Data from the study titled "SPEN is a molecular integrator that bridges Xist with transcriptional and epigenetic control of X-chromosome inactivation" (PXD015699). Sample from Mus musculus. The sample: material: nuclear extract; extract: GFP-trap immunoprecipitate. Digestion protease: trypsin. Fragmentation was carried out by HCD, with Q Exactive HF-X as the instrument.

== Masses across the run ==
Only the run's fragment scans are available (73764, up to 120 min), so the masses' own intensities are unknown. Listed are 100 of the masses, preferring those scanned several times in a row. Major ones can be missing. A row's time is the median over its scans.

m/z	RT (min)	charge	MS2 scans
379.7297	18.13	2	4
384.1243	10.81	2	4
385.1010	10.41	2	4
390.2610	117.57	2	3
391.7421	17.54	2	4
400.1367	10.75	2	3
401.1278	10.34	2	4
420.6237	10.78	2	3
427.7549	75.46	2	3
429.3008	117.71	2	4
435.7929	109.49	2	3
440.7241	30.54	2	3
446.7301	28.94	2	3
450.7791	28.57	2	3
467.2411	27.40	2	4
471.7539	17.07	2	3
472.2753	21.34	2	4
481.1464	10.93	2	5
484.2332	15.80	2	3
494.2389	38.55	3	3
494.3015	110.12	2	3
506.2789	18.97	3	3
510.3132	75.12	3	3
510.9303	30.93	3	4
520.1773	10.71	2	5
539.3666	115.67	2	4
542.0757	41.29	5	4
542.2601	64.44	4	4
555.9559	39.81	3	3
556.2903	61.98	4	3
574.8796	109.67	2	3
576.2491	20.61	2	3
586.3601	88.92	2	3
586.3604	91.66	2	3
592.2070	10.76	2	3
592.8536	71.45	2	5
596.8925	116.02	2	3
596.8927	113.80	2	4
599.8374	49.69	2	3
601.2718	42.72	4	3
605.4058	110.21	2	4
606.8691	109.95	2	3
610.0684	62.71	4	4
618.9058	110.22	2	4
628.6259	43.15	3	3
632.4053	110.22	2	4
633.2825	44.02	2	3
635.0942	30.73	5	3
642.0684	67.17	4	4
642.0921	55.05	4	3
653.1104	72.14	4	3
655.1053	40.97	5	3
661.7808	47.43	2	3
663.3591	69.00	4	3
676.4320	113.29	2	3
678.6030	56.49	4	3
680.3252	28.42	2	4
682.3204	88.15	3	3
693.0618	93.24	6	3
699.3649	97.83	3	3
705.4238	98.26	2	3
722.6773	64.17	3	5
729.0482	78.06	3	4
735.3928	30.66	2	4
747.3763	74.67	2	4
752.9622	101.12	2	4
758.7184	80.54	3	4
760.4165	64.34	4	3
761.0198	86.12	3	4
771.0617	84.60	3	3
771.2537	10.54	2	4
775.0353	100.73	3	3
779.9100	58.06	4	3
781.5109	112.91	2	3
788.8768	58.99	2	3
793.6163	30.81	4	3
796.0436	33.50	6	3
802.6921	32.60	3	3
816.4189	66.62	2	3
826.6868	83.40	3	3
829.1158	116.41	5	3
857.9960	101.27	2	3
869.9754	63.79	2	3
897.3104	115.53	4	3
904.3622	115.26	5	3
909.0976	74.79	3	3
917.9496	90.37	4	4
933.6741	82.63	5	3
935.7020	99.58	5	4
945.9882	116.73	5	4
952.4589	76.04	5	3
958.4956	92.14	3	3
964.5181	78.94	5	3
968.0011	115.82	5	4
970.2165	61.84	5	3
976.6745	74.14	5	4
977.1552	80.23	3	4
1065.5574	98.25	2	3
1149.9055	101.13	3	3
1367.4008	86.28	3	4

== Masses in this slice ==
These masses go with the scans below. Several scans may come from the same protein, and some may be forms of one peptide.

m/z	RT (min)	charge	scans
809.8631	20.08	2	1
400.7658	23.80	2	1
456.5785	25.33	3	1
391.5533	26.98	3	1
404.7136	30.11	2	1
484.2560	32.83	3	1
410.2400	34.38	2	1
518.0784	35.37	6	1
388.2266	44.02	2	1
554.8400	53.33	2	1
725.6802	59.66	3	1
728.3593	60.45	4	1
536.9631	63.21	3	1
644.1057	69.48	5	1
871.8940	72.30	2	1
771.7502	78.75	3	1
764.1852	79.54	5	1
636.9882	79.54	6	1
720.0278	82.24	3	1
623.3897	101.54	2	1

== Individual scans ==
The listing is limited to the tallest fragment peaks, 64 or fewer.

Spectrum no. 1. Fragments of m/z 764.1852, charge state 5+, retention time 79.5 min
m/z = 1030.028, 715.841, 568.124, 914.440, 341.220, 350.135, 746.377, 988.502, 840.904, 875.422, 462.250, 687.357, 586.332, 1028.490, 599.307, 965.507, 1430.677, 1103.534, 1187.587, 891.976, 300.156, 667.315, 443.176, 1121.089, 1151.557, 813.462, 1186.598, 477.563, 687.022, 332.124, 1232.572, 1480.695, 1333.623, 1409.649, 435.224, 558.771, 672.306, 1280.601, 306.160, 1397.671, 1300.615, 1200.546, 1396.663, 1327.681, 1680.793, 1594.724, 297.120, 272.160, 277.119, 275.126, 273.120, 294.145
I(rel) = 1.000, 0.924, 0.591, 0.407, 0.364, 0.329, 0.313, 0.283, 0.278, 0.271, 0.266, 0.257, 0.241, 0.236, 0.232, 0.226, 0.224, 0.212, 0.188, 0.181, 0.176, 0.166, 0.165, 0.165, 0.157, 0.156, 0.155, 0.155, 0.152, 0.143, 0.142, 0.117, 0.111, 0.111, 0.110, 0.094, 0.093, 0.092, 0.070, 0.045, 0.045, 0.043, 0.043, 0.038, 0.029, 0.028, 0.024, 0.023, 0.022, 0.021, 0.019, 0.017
First choice: LADIIHHWNANRLDLFEISQPTEDLEFHGVMR (0.90)
Source protein: Afadin (Afdn, Q9QZQ1)
Peak labels: y2 at 306.160, y4 at 462.250, y5 at 599.307, y6 at 746.377, y7 at 875.422, y8 at 988.502, y9 at 1103.534, y10 at 1232.572, y11 at 1333.623, y11++ at 667.315, y12 at 1430.677, y12++ at 715.841, y12+++ at 477.563, b3 at 300.156, b15++ at 891.976, b16++ at 965.507, b17++ at 1030.028, b17+++ at 687.022, b19-H2O++ at 1121.089, a3 at 272.160, HH internal at 275.126, FE internal at 277.119, PTED internal at 443.176, b17+++ M+1 at 687.357
Further peaks fit a co-eluting peptide: FSDLFSLAEEYEDSSTKPPK [z=3] - y3 at 341.220, b3 at 350.135, y10 at 1151.557, y11 at 1280.601, y12 at 1409.649, y15 at 1680.793

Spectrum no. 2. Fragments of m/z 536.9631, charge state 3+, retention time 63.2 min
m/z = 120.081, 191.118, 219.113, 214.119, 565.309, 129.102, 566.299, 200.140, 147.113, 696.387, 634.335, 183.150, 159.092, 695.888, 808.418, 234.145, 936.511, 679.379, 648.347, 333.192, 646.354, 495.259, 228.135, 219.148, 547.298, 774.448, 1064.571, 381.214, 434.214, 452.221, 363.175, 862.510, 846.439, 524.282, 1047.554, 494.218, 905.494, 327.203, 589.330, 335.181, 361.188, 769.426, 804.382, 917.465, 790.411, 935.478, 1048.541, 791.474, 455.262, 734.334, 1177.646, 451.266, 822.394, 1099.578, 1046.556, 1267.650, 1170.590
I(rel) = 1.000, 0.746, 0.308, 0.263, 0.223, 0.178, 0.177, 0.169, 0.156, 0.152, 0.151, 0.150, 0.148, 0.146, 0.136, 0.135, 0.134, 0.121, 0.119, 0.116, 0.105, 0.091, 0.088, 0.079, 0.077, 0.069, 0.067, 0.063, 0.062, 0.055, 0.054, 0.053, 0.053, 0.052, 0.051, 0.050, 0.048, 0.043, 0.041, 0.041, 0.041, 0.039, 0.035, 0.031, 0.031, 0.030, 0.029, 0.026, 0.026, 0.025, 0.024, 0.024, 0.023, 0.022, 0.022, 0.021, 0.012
First choice: AFVNIQKELANFSK (0.99)
Source protein: Ribosomal biogenesis factor (Rbis, Q0VG62)
Peak labels: y1 at 147.113, y2 at 234.145, y3 at 381.214, y4 at 495.259, y5 at 566.299, y6 at 679.379, y7 at 808.418, y8 at 936.511, y9 at 1064.571, y10 at 1177.646, y10++ at 589.330, y11++ at 646.354, y12++ at 695.888, y13++ at 769.426, b2 at 219.113, y1-H2O at 129.102, y7-H2O at 790.411, y9-H2O at 1046.556, y9-NH3 at 1047.554, y9-NH3++ at 524.282, a2 at 191.118, NI-CO internal at 200.140, VN internal at 214.119, NI internal at 228.135, VNI internal at 327.203, FVN internal at 361.188, VNIQ internal at 455.262, F immonium at 120.081, y12++ M+1 at 696.387

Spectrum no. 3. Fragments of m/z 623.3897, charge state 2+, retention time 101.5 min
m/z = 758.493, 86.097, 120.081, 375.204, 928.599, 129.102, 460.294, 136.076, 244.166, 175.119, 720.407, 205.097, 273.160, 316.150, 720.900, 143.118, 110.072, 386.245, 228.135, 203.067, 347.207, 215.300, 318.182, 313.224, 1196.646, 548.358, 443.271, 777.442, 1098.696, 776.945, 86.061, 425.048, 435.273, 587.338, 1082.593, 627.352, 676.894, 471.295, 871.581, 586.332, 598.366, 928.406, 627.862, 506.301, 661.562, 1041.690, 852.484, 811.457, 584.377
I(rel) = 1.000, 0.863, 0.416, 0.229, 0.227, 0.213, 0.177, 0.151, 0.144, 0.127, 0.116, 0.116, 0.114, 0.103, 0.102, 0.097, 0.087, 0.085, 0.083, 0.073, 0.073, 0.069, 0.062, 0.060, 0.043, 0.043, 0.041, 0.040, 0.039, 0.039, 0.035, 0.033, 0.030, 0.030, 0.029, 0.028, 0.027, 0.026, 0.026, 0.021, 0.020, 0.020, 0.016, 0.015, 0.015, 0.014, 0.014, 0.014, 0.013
First choice: FGIGIPILFLR (0.99)
Source protein: Bifunctional 3'-5' exonuclease/ATP-dependent helicase WRN (Wrn, O09053)
Peak labels: y1 at 175.119, y3 at 435.273, y4 at 548.358, y6 at 758.493, y7 at 871.581, y8 at 928.599, y9 at 1041.690, y10 at 1098.696, b2 at 205.097, b3 at 318.182, b4 at 375.204, a4 at 347.207, GIG internal at 228.135, PILF internal at 471.295, L/I immonium at 86.097, F immonium at 120.081

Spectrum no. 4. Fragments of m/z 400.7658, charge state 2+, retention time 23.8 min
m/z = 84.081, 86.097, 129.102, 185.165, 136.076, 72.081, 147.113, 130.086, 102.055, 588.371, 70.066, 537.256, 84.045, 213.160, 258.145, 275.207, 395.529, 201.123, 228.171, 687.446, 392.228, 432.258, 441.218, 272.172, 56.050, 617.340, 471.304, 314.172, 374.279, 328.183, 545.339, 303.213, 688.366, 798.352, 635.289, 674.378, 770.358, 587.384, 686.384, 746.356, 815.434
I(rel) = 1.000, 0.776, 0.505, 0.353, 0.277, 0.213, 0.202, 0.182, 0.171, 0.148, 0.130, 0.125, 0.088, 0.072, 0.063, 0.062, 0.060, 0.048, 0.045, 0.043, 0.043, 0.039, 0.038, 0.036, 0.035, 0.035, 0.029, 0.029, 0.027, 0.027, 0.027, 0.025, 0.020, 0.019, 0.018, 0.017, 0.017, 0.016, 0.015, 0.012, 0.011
First choice: LVDVVKK (0.98)
Source protein: DNA topoisomerase 2-alpha (Top2a, Q01320) (or a close relative)
Peak labels: y1 at 147.113, y2 at 275.207, y3 at 374.279, y5 at 588.371, y6 at 687.446, b2 at 213.160, b3 at 328.183, y1-H2O at 129.102, y1-NH3 at 130.086, a2 at 185.165, VK internal at 228.171, VDV internal at 314.172, V immonium at 72.081, K-NH3 immonium at 84.081, L/I immonium at 86.097

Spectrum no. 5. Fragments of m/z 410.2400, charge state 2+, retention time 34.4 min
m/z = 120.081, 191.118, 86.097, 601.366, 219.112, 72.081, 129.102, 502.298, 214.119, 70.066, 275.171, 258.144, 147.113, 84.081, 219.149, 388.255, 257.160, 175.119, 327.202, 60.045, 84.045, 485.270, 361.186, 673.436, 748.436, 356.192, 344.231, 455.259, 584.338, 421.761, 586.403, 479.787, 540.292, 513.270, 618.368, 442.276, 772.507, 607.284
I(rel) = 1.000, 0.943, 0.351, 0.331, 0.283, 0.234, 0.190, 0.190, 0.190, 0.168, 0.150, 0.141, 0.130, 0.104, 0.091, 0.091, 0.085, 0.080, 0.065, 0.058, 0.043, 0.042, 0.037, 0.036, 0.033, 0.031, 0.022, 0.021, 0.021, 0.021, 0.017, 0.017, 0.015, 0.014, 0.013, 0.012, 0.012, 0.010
Relative to scan 2, the neutral mass is about 789.40 Da lighter. Recurring here: scan 2's b2 and y1. Shifted by that mass: that scan's y9 to 275.171 (y2 here), y10 to 388.255 (y3 here).
First choice: AFVNIQK (0.99)
Source protein: Ribosomal biogenesis factor (Rbis, Q0VG62)
Peak labels: y1 at 147.113, y2 at 275.171, y3 at 388.255, y4 at 502.298, y5 at 601.366, y6 at 748.436, b2 at 219.112, y1-H2O at 129.102, y2-H2O at 257.160, y2-NH3 at 258.144, y4-NH3 at 485.270, y5-NH3 at 584.338, a2 at 191.118, VN internal at 214.119, VNI internal at 327.202, NIQ internal at 356.192, FVN internal at 361.186, VNIQ internal at 455.259, V immonium at 72.081, Q-NH3 immonium at 84.045, K-NH3 immonium at 84.081, L/I immonium at 86.097, F immonium at 120.081

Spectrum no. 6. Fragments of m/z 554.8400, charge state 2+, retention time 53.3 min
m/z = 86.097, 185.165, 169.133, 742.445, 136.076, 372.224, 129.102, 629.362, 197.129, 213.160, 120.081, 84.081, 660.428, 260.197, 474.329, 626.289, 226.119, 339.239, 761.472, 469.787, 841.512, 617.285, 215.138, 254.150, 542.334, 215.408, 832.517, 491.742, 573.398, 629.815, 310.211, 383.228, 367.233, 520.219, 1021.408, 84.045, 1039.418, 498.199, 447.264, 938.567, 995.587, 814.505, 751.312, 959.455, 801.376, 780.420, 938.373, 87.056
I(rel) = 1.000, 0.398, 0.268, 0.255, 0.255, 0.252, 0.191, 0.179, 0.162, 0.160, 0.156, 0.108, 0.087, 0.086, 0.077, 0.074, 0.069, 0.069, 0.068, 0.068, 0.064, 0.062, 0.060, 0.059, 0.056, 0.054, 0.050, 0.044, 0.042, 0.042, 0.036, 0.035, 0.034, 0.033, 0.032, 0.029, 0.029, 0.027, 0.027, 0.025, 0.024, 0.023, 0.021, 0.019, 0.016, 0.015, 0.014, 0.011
First choice: LGPVLSGLPQK (0.99)
Source protein: Fibrosin (Fbrs, A0A1N9PTV1)
Peak labels: y3 at 372.224, y5 at 542.334, y6 at 629.362, y7 at 742.445, y8 at 841.512, y9 at 938.567, y9++ at 469.787, y10 at 995.587, b4 at 367.233, y1-H2O at 129.102, a4 at 339.239, GPV internal at 254.150, PVL internal at 310.211, Q-NH3 immonium at 84.045, K-NH3 immonium at 84.081, L/I immonium at 86.097
Further peaks fit a co-eluting peptide: IVASSHDHGYTTLATSVTLLK [z=4] - b2 at 213.160, y2 at 260.197, y4 at 474.329, y5 at 573.398, y6 at 660.428, y7 at 761.472, y8 at 832.517

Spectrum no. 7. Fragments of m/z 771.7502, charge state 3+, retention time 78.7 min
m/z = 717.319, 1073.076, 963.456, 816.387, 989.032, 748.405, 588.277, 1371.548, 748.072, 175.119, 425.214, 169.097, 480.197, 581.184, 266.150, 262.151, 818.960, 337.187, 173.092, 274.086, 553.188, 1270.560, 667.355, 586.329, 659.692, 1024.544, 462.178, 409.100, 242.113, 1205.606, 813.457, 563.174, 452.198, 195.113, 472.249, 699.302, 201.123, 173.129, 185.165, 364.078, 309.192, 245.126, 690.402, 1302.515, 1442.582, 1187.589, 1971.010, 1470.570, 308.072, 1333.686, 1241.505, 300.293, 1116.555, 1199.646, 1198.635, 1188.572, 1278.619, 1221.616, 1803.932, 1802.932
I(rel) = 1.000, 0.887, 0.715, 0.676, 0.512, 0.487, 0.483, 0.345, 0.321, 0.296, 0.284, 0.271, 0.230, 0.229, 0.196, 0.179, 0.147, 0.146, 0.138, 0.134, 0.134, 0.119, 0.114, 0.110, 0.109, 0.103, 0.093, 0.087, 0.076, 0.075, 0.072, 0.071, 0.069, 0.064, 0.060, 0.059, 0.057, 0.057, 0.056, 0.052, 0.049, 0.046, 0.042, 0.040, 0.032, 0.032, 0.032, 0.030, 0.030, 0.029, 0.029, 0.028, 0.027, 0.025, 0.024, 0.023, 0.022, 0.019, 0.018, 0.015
First choice: APPAPAGDQELPLRLPFPVGDR (0.90)
Source protein: Predicted gene 4779 (Gm4779, A0A1B0GR91)
Peak labels: y1 at 175.119, y14++ at 818.960, y18++ at 989.032, y19++ at 1024.544, y20++ at 1073.076, y21+++ at 748.072, b2 at 169.097, b3 at 266.150, b4 at 337.187, a4 at 309.192, y21+++ M+1 at 748.405

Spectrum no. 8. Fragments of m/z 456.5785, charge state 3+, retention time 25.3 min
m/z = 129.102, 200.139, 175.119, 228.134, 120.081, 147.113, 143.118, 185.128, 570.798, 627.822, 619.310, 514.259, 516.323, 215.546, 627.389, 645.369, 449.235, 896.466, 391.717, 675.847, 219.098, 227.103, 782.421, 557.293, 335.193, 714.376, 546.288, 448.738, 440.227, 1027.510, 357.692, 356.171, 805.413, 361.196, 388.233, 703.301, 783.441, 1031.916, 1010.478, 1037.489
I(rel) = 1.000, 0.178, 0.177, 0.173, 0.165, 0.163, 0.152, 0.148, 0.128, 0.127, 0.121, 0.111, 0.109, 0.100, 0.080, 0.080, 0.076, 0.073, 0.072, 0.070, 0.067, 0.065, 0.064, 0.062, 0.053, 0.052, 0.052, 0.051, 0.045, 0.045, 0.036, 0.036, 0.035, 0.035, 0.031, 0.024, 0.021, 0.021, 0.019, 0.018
First choice: INIMNHEKVNR (0.99)
Source protein: Ribosomal biogenesis factor (Rbis, Q0VG62)
Peak labels: y1 at 175.119, y3 at 388.233, y4 at 516.323, y5 at 645.369, y6 at 782.421, y6++ at 391.717, y7 at 896.466, y7++ at 448.738, y8 at 1027.510, y8++ at 514.259, y9++ at 570.798, y10++ at 627.822, b2 at 228.134, y7-NH3++ at 440.227, y8-NH3 at 1010.478, y10-NH3++ at 619.310, a2 at 200.139

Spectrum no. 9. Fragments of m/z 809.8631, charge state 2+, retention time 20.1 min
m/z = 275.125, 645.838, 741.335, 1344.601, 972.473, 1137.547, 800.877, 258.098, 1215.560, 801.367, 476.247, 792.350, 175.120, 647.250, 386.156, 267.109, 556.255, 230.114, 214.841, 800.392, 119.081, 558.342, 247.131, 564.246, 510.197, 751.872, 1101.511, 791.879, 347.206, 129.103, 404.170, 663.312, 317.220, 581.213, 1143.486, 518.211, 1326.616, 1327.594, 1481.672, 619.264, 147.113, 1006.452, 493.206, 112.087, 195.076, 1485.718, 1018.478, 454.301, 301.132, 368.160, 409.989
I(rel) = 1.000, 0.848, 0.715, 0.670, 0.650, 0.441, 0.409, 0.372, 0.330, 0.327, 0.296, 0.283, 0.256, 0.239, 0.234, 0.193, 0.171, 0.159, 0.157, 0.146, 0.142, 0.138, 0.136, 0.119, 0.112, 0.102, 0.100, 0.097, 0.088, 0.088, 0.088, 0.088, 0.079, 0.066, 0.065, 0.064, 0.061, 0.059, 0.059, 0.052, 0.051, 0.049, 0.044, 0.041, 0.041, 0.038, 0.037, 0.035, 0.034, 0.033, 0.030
First choice: HHENEPANVDEATR (0.99)
Source protein: Ribosomal biogenesis factor (Rbis, Q0VG62)
Peak labels: y1 at 175.120, y3 at 347.206, y4 at 476.247, y9 at 972.473, y10 at 1101.511, y11 at 1215.560, y12 at 1344.601, y13 at 1481.672, y13++ at 741.335, b2 at 275.125, b3 at 404.170, b4 at 518.211, b5 at 647.250, b10 at 1143.486, y12-NH3 at 1327.594, b3-H2O at 386.156, a2 at 247.131, HE internal at 267.109, HENE internal at 510.197, R-NH3 immonium at 112.087

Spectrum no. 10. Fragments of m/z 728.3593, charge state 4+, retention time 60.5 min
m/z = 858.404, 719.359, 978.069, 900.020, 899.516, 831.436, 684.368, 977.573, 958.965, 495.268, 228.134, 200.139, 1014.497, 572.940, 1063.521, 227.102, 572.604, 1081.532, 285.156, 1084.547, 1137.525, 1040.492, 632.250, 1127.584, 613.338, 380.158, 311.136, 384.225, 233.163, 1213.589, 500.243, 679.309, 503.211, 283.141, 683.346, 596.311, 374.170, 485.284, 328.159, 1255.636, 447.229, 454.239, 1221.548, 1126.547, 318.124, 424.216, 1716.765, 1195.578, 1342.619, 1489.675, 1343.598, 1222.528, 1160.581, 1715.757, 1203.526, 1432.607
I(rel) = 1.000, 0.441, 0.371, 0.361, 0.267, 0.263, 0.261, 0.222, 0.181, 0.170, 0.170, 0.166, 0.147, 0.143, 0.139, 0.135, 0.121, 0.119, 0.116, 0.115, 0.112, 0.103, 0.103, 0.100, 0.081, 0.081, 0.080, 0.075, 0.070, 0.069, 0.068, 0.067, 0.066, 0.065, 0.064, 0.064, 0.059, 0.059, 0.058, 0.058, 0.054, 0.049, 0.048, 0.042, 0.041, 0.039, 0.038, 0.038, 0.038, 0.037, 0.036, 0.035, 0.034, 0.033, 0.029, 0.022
First choice: NKQEIAFYSLPEFEEWKSSTPNHK at M+1 (0.99)
Source protein: DNA topoisomerase 2-alpha (Top2a, Q01320)
Peak labels: y4 at 495.268, y5 at 596.311, y6 at 683.346, y9 at 1084.547, y10 at 1213.589, y14++ at 858.404, y14+++ at 572.604, b4 at 500.243, b5 at 613.338, b6 at 684.368, b7 at 831.436, b9 at 1081.532, y10-H2O at 1195.578, b9-H2O at 1063.521, PEF internal at 374.170, PEFE internal at 503.211, y14+++ M+1 at 572.940

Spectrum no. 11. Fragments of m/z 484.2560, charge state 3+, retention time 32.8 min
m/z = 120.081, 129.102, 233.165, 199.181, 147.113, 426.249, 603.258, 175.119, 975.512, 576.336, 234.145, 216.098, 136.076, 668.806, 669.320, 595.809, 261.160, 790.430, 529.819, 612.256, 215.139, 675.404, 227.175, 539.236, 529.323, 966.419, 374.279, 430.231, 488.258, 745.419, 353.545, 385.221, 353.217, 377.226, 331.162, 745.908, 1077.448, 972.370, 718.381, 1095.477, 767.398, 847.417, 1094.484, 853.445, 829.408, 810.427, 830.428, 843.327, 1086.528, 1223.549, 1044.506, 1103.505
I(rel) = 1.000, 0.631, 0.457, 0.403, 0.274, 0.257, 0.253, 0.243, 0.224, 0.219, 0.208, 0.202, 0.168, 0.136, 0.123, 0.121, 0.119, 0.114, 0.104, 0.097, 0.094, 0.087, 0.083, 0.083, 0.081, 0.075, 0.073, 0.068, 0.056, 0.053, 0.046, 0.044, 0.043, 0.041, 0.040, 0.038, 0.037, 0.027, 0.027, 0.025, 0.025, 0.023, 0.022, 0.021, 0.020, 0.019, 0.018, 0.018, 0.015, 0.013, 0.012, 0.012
First choice: LFSQGQDVSDKVK (0.99)
Source protein: Afadin (Afdn, Q9QZQ1)
Peak labels: y1 at 147.113, y3 at 374.279, y5 at 576.336, y6 at 675.404, y7 at 790.430, y9 at 975.512, y9++ at 488.258, y11++ at 595.809, b2 at 261.160, y1-H2O at 129.102, a2 at 233.165, SQ internal at 216.098, SDK internal at 331.162, VSDK internal at 430.231, F immonium at 120.081

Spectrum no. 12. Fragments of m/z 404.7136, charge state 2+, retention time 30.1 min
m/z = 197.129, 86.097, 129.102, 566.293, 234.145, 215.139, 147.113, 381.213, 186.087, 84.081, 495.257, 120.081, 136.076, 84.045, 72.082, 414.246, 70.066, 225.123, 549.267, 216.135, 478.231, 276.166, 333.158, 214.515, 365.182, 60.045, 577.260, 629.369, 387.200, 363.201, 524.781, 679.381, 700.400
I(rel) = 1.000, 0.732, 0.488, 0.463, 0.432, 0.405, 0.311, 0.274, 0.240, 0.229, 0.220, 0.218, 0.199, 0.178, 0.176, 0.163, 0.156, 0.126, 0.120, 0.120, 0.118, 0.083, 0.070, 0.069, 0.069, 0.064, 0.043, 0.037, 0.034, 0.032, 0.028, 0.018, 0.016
Relative to scan 2, the neutral mass is about 800.45 Da lighter. Shared peaks include scan 2's y1, y2, y3, y4, y5 and y6.
First choice: ELANFSK (0.99)
Source protein: Ribosomal biogenesis factor (Rbis, Q0VG62)
Peak labels: y1 at 147.113, y2 at 234.145, y3 at 381.213, y4 at 495.257, y5 at 566.293, y6 at 679.381, y1-H2O at 129.102, y2-H2O at 216.135, y3-H2O at 363.201, y4-NH3 at 478.231, y5-NH3 at 549.267, b2-H2O at 225.123, a2 at 215.139, AN internal at 186.087, ANF internal at 333.158, S immonium at 60.045, E-H2O immonium at 84.045, K-NH3 immonium at 84.081, L/I immonium at 86.097, F immonium at 120.081

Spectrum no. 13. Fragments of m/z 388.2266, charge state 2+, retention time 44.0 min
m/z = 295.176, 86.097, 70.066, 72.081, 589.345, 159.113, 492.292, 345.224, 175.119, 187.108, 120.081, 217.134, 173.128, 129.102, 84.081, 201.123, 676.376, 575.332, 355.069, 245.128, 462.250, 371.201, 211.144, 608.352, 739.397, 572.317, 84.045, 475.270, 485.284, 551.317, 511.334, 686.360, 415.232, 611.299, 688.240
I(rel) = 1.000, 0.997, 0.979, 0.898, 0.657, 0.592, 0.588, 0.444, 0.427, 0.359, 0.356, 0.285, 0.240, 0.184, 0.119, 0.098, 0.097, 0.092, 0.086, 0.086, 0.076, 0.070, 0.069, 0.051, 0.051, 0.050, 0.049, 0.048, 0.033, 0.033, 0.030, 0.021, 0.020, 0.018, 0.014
First choice: VSPFGLR (0.98)
Source protein: Fibrosin (Fbrs, A0A1N9PTV1)
Peak labels: y1 at 175.119, y3 at 345.224, y4 at 492.292, y5 at 589.345, y5++ at 295.176, y6 at 676.376, b2 at 187.108, y4-NH3 at 475.270, y5-NH3 at 572.317, a2 at 159.113, PF-CO internal at 217.134, PF internal at 245.128, PFGL internal at 415.232, P immonium at 70.066, V immonium at 72.081, L/I immonium at 86.097, F immonium at 120.081

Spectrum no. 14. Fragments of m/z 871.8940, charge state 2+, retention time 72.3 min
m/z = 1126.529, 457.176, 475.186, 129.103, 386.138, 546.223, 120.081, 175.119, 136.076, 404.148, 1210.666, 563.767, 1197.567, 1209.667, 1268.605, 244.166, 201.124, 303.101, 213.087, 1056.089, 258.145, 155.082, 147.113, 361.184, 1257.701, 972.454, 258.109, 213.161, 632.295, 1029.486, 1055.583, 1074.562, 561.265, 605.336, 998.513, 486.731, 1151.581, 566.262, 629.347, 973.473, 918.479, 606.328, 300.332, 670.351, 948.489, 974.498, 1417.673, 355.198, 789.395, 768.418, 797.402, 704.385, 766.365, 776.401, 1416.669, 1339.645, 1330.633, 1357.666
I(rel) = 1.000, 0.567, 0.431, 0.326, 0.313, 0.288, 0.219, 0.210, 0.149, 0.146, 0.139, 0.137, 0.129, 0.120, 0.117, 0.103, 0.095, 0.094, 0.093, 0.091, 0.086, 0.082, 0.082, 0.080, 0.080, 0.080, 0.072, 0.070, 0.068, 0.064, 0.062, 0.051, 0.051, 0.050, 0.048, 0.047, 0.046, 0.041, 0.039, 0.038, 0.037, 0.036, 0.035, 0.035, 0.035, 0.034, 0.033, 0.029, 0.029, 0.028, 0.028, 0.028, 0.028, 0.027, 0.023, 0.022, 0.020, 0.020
First choice: [Acetyl]-METAAAPGPGWAAEGER (0.99)
Source protein: Fibrosin (Fbrs, A0A1N9PTV1)
Peak labels: y1 at 175.119, y3 at 361.184, y5 at 561.265, y6 at 632.295, y9 at 972.454, y9++ at 486.731, y11 at 1126.529, y11++ at 563.767, y12 at 1197.567, y13 at 1268.605, y14 at 1339.645, b2 at 303.101, b3 at 404.148, b4 at 475.186, b5 at 546.223, b3-H2O at 386.138, b4-H2O at 457.176, PG internal at 155.082, AEG internal at 258.109

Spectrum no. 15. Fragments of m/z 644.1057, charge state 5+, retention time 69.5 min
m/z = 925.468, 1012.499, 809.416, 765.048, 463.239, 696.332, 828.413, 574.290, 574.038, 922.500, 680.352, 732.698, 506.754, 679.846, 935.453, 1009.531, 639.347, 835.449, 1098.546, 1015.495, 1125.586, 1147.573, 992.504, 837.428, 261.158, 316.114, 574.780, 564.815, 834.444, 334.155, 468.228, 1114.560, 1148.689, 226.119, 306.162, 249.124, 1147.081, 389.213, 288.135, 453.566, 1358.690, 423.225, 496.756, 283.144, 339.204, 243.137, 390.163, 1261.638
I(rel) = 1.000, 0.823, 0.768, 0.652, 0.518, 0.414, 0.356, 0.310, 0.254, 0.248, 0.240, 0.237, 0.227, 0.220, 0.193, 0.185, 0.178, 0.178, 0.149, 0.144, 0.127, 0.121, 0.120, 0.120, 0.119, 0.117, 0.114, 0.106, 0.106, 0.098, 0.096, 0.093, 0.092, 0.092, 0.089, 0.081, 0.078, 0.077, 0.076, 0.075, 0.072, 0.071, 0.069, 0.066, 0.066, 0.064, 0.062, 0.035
First choice: SSGEEFWTPPDFRGQHPFVNFDHLQGGK (0.90)
Source protein: RNA-binding protein 12B-B (Rbm12b2, Q66JV4)
Peak labels: y3 at 261.158, y4 at 389.213, y6 at 639.347, y9 at 1015.495, y10 at 1114.560, y11 at 1261.638, y12 at 1358.690, y12++ at 679.846, y12+++ at 453.566, y17++ at 992.504, y19++ at 1098.546, y19+++ at 732.698, y20++ at 1147.081, y20+++ at 765.048, y5-NH3++ at 243.137, GEE internal at 316.114, y12++ M+1 at 680.352, y20++ M+1 at 1147.573

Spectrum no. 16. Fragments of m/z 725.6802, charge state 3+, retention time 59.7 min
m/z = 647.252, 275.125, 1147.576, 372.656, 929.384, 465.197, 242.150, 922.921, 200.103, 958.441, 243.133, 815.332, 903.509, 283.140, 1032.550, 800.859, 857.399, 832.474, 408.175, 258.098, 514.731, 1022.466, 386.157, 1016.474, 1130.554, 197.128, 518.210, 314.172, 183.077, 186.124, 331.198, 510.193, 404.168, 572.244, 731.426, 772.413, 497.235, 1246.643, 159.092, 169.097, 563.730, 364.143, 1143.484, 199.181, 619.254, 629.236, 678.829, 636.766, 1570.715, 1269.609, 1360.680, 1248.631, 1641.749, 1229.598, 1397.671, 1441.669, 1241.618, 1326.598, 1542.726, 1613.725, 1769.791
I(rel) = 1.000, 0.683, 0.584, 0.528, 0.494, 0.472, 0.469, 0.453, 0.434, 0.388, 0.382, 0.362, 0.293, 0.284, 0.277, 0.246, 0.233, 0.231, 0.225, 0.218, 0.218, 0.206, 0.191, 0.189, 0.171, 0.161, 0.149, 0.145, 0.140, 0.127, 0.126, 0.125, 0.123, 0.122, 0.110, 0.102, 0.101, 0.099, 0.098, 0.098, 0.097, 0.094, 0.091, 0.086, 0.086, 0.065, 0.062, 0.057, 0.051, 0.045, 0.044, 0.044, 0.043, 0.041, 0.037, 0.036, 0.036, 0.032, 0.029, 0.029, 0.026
Relative to scan 9, the neutral mass is about 556.31 Da heavier. The peaks in common include that scan's b2, b3, b4, b5 and b10. Shifted by that mass: scan 9's y1 to 731.426 (y6 here), y3 to 903.509 (y8 here), y4 to 1032.550 (y9 here).
First choice: HHENEPANVDEATRLMAQL (0.99)
Source protein: Ribosomal biogenesis factor (Rbis, Q0VG62)
Peak labels: y3 at 331.198, y6 at 731.426, y7 at 832.474, y8 at 903.509, y9 at 1032.550, y10 at 1147.576, y11 at 1246.643, y12 at 1360.680, b2 at 275.125, b3 at 404.168, b4 at 518.210, b5 at 647.252, b6++ at 372.656, b7++ at 408.175, b8 at 929.384, b8++ at 465.197, b9++ at 514.731, b10 at 1143.484, b10++ at 572.244, b11++ at 636.766, b14++ at 800.859, b15++ at 857.399, b16++ at 922.921, b17++ at 958.441, b18++ at 1022.466, y2-H2O at 242.150, y2-NH3 at 243.133, y3-NH3 at 314.172, y10-NH3 at 1130.554, b3-H2O at 386.157, b5-H2O at 629.236, b6-NH3++ at 364.143, b10-NH3++ at 563.730, a5 at 619.254, PA internal at 169.097, AQ internal at 200.103, PAN internal at 283.140, PANVD internal at 497.235, HENE internal at 510.193

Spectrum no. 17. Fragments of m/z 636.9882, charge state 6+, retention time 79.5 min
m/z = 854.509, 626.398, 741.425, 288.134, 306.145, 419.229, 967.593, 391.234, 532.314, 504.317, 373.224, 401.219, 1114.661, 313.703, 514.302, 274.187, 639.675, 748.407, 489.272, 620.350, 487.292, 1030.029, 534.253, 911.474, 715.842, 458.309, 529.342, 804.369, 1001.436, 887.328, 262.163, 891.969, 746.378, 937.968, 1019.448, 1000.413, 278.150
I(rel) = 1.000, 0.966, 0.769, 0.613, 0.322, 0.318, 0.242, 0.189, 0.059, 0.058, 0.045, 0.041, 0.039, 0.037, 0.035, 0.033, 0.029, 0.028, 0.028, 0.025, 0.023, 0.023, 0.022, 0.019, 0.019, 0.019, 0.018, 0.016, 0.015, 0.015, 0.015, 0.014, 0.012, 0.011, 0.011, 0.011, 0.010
The same neutral mass as scan 1, at another charge and at about the same time. Shared peaks include that scan's b15++, b17++, y6 and y12++.
First choice: LADIIHHWNANRLDLFEISQPTEDLEFHGVMR (0.60); other (0.40)
Source protein: Afadin (Afdn, Q9QZQ1), if the peptide is right
Peak labels: y6 at 746.378, y12++ at 715.842, b15++ at 891.969, b17++ at 1030.029

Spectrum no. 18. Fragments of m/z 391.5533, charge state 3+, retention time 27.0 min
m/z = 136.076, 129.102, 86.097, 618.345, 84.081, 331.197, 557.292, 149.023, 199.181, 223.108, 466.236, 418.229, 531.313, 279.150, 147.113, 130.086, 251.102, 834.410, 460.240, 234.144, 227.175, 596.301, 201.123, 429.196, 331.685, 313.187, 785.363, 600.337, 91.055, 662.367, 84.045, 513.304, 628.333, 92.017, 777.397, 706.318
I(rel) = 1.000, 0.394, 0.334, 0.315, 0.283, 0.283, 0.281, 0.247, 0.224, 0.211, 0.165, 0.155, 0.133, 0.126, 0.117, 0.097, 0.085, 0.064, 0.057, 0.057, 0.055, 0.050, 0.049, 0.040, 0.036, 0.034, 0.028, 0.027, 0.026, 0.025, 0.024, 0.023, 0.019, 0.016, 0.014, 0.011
First choice: KLPGDDRLMK (0.99)
Source protein: Afadin (Afdn, Q9QZQ1)
Peak labels: y1 at 147.113, y5 at 662.367, y5++ at 331.685, y6 at 777.397, y7 at 834.410, y8++ at 466.236, y1-H2O at 129.102, y1-NH3 at 130.086, K-NH3 immonium at 84.081, L/I immonium at 86.097

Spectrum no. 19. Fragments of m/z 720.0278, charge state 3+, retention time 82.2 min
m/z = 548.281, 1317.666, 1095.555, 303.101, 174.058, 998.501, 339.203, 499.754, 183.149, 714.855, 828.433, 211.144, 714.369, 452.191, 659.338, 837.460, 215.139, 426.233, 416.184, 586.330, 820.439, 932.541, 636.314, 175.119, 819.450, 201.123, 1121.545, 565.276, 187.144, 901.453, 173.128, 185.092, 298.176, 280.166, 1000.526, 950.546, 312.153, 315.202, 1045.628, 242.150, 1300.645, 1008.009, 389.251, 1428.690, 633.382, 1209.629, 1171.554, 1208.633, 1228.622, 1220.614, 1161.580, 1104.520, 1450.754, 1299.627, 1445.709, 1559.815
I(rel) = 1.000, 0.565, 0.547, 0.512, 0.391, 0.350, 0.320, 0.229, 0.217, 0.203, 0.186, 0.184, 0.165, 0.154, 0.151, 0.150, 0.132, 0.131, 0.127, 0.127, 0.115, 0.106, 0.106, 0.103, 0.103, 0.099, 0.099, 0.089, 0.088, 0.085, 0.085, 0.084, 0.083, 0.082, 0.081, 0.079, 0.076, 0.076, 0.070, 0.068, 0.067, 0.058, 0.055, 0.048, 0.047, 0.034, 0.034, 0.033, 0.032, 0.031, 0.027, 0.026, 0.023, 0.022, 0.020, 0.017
First choice: [Acetyl]-MELSPLQPVNENMLMNKK (0.99)
Source protein: DNA topoisomerase 2-alpha (Top2a, Q01320)
Peak labels: y3 at 389.251, y5 at 633.382, y9 at 1121.545, y10 at 1220.614, y11 at 1317.666, y11++ at 659.338, y14++ at 828.433, b1 at 174.058, b2 at 303.101, b3 at 416.184, y9-NH3 at 1104.520, y11-NH3 at 1300.645, y12-NH3 at 1428.690, y12-NH3++ at 714.855, LSP-H2O internal at 280.166, LSP internal at 298.176, PLQ internal at 339.203, SPLQ internal at 426.233

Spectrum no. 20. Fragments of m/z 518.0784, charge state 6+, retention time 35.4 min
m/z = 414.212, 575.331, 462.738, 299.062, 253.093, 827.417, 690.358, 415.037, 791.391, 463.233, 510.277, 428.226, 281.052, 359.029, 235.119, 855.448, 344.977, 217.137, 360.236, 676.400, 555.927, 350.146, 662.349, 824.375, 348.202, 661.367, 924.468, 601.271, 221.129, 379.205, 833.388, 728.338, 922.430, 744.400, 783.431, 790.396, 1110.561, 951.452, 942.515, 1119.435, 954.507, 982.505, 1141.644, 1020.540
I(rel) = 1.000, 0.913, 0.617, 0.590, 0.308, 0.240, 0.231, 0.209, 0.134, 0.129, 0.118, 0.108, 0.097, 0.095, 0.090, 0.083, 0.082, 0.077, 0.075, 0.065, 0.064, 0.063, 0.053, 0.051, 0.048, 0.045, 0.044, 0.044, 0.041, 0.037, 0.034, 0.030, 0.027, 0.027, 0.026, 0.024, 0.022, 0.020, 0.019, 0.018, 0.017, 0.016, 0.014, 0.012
First choice: unidentified

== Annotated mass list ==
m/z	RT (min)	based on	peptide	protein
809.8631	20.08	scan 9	HHENEPANVDEATR	Rbis
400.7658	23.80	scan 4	LVDVVKK	Top2a (or a close relative)
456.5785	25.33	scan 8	INIMNHEKVNR	Rbis
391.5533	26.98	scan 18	KLPGDDRLMK	Afdn
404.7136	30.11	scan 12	ELANFSK	Rbis
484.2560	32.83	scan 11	LFSQGQDVSDKVK	Afdn
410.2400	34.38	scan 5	AFVNIQK	Rbis
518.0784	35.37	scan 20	unknown	-
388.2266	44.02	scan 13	VSPFGLR	Fbrs
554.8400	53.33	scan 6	LGPVLSGLPQK	Fbrs
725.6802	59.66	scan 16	HHENEPANVDEATRLMAQL	Rbis
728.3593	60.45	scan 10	NKQEIAFYSLPEFEEWKSSTPNHK at M+1	Top2a
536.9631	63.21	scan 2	AFVNIQKELANFSK	Rbis
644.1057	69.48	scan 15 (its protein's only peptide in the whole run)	SSGEEFWTPPDFRGQHPFVNFDHLQGGK	Rbm12b2 (rests on one peptide)
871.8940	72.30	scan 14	[Acetyl]-METAAAPGPGWAAEGER	Fbrs
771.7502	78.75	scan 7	APPAPAGDQELPLRLPFPVGDR	Predicted gene 4779 (A0A1B0GR91)
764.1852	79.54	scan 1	LADIIHHWNANRLDLFEISQPTEDLEFHGVMR	Afdn
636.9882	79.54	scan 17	LADIIHHWNANRLDLFEISQPTEDLEFHGVMR (uncertain)	Afdn, if the peptide is right
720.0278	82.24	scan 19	[Acetyl]-MELSPLQPVNENMLMNKK	Top2a
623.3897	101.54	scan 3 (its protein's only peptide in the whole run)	FGIGIPILFLR	Wrn (rests on one peptide)

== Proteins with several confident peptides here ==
- Scans 1, 11 and 18: 3 peptides of Afadin (Afdn, Q9QZQ1). These scans cover residues 13-44, 1156-1165 and 1793-1805 of its 1820 residues. Scan 17 may belong here too.
- Scans 2, 5, 8, 9, 12 and 16: 6 peptides of Ribosomal biogenesis factor (Rbis, Q0VG62). These scans cover residues 39-49, 53-66 and 79-97 of its 97 residues.
- Scans 4, 10 and 19: 3 peptides of DNA topoisomerase 2-alpha (Top2a, Q01320). These scans cover residues 1-18, 336-342 and 582-605 of its 1528 residues. 1 of the peptides could also come from a close relative.
- Scans 6, 13 and 14: 3 peptides of Fibrosin (Fbrs, A0A1N9PTV1). These scans cover residues 1-17, 328-334 and 572-582 of its 980 residues.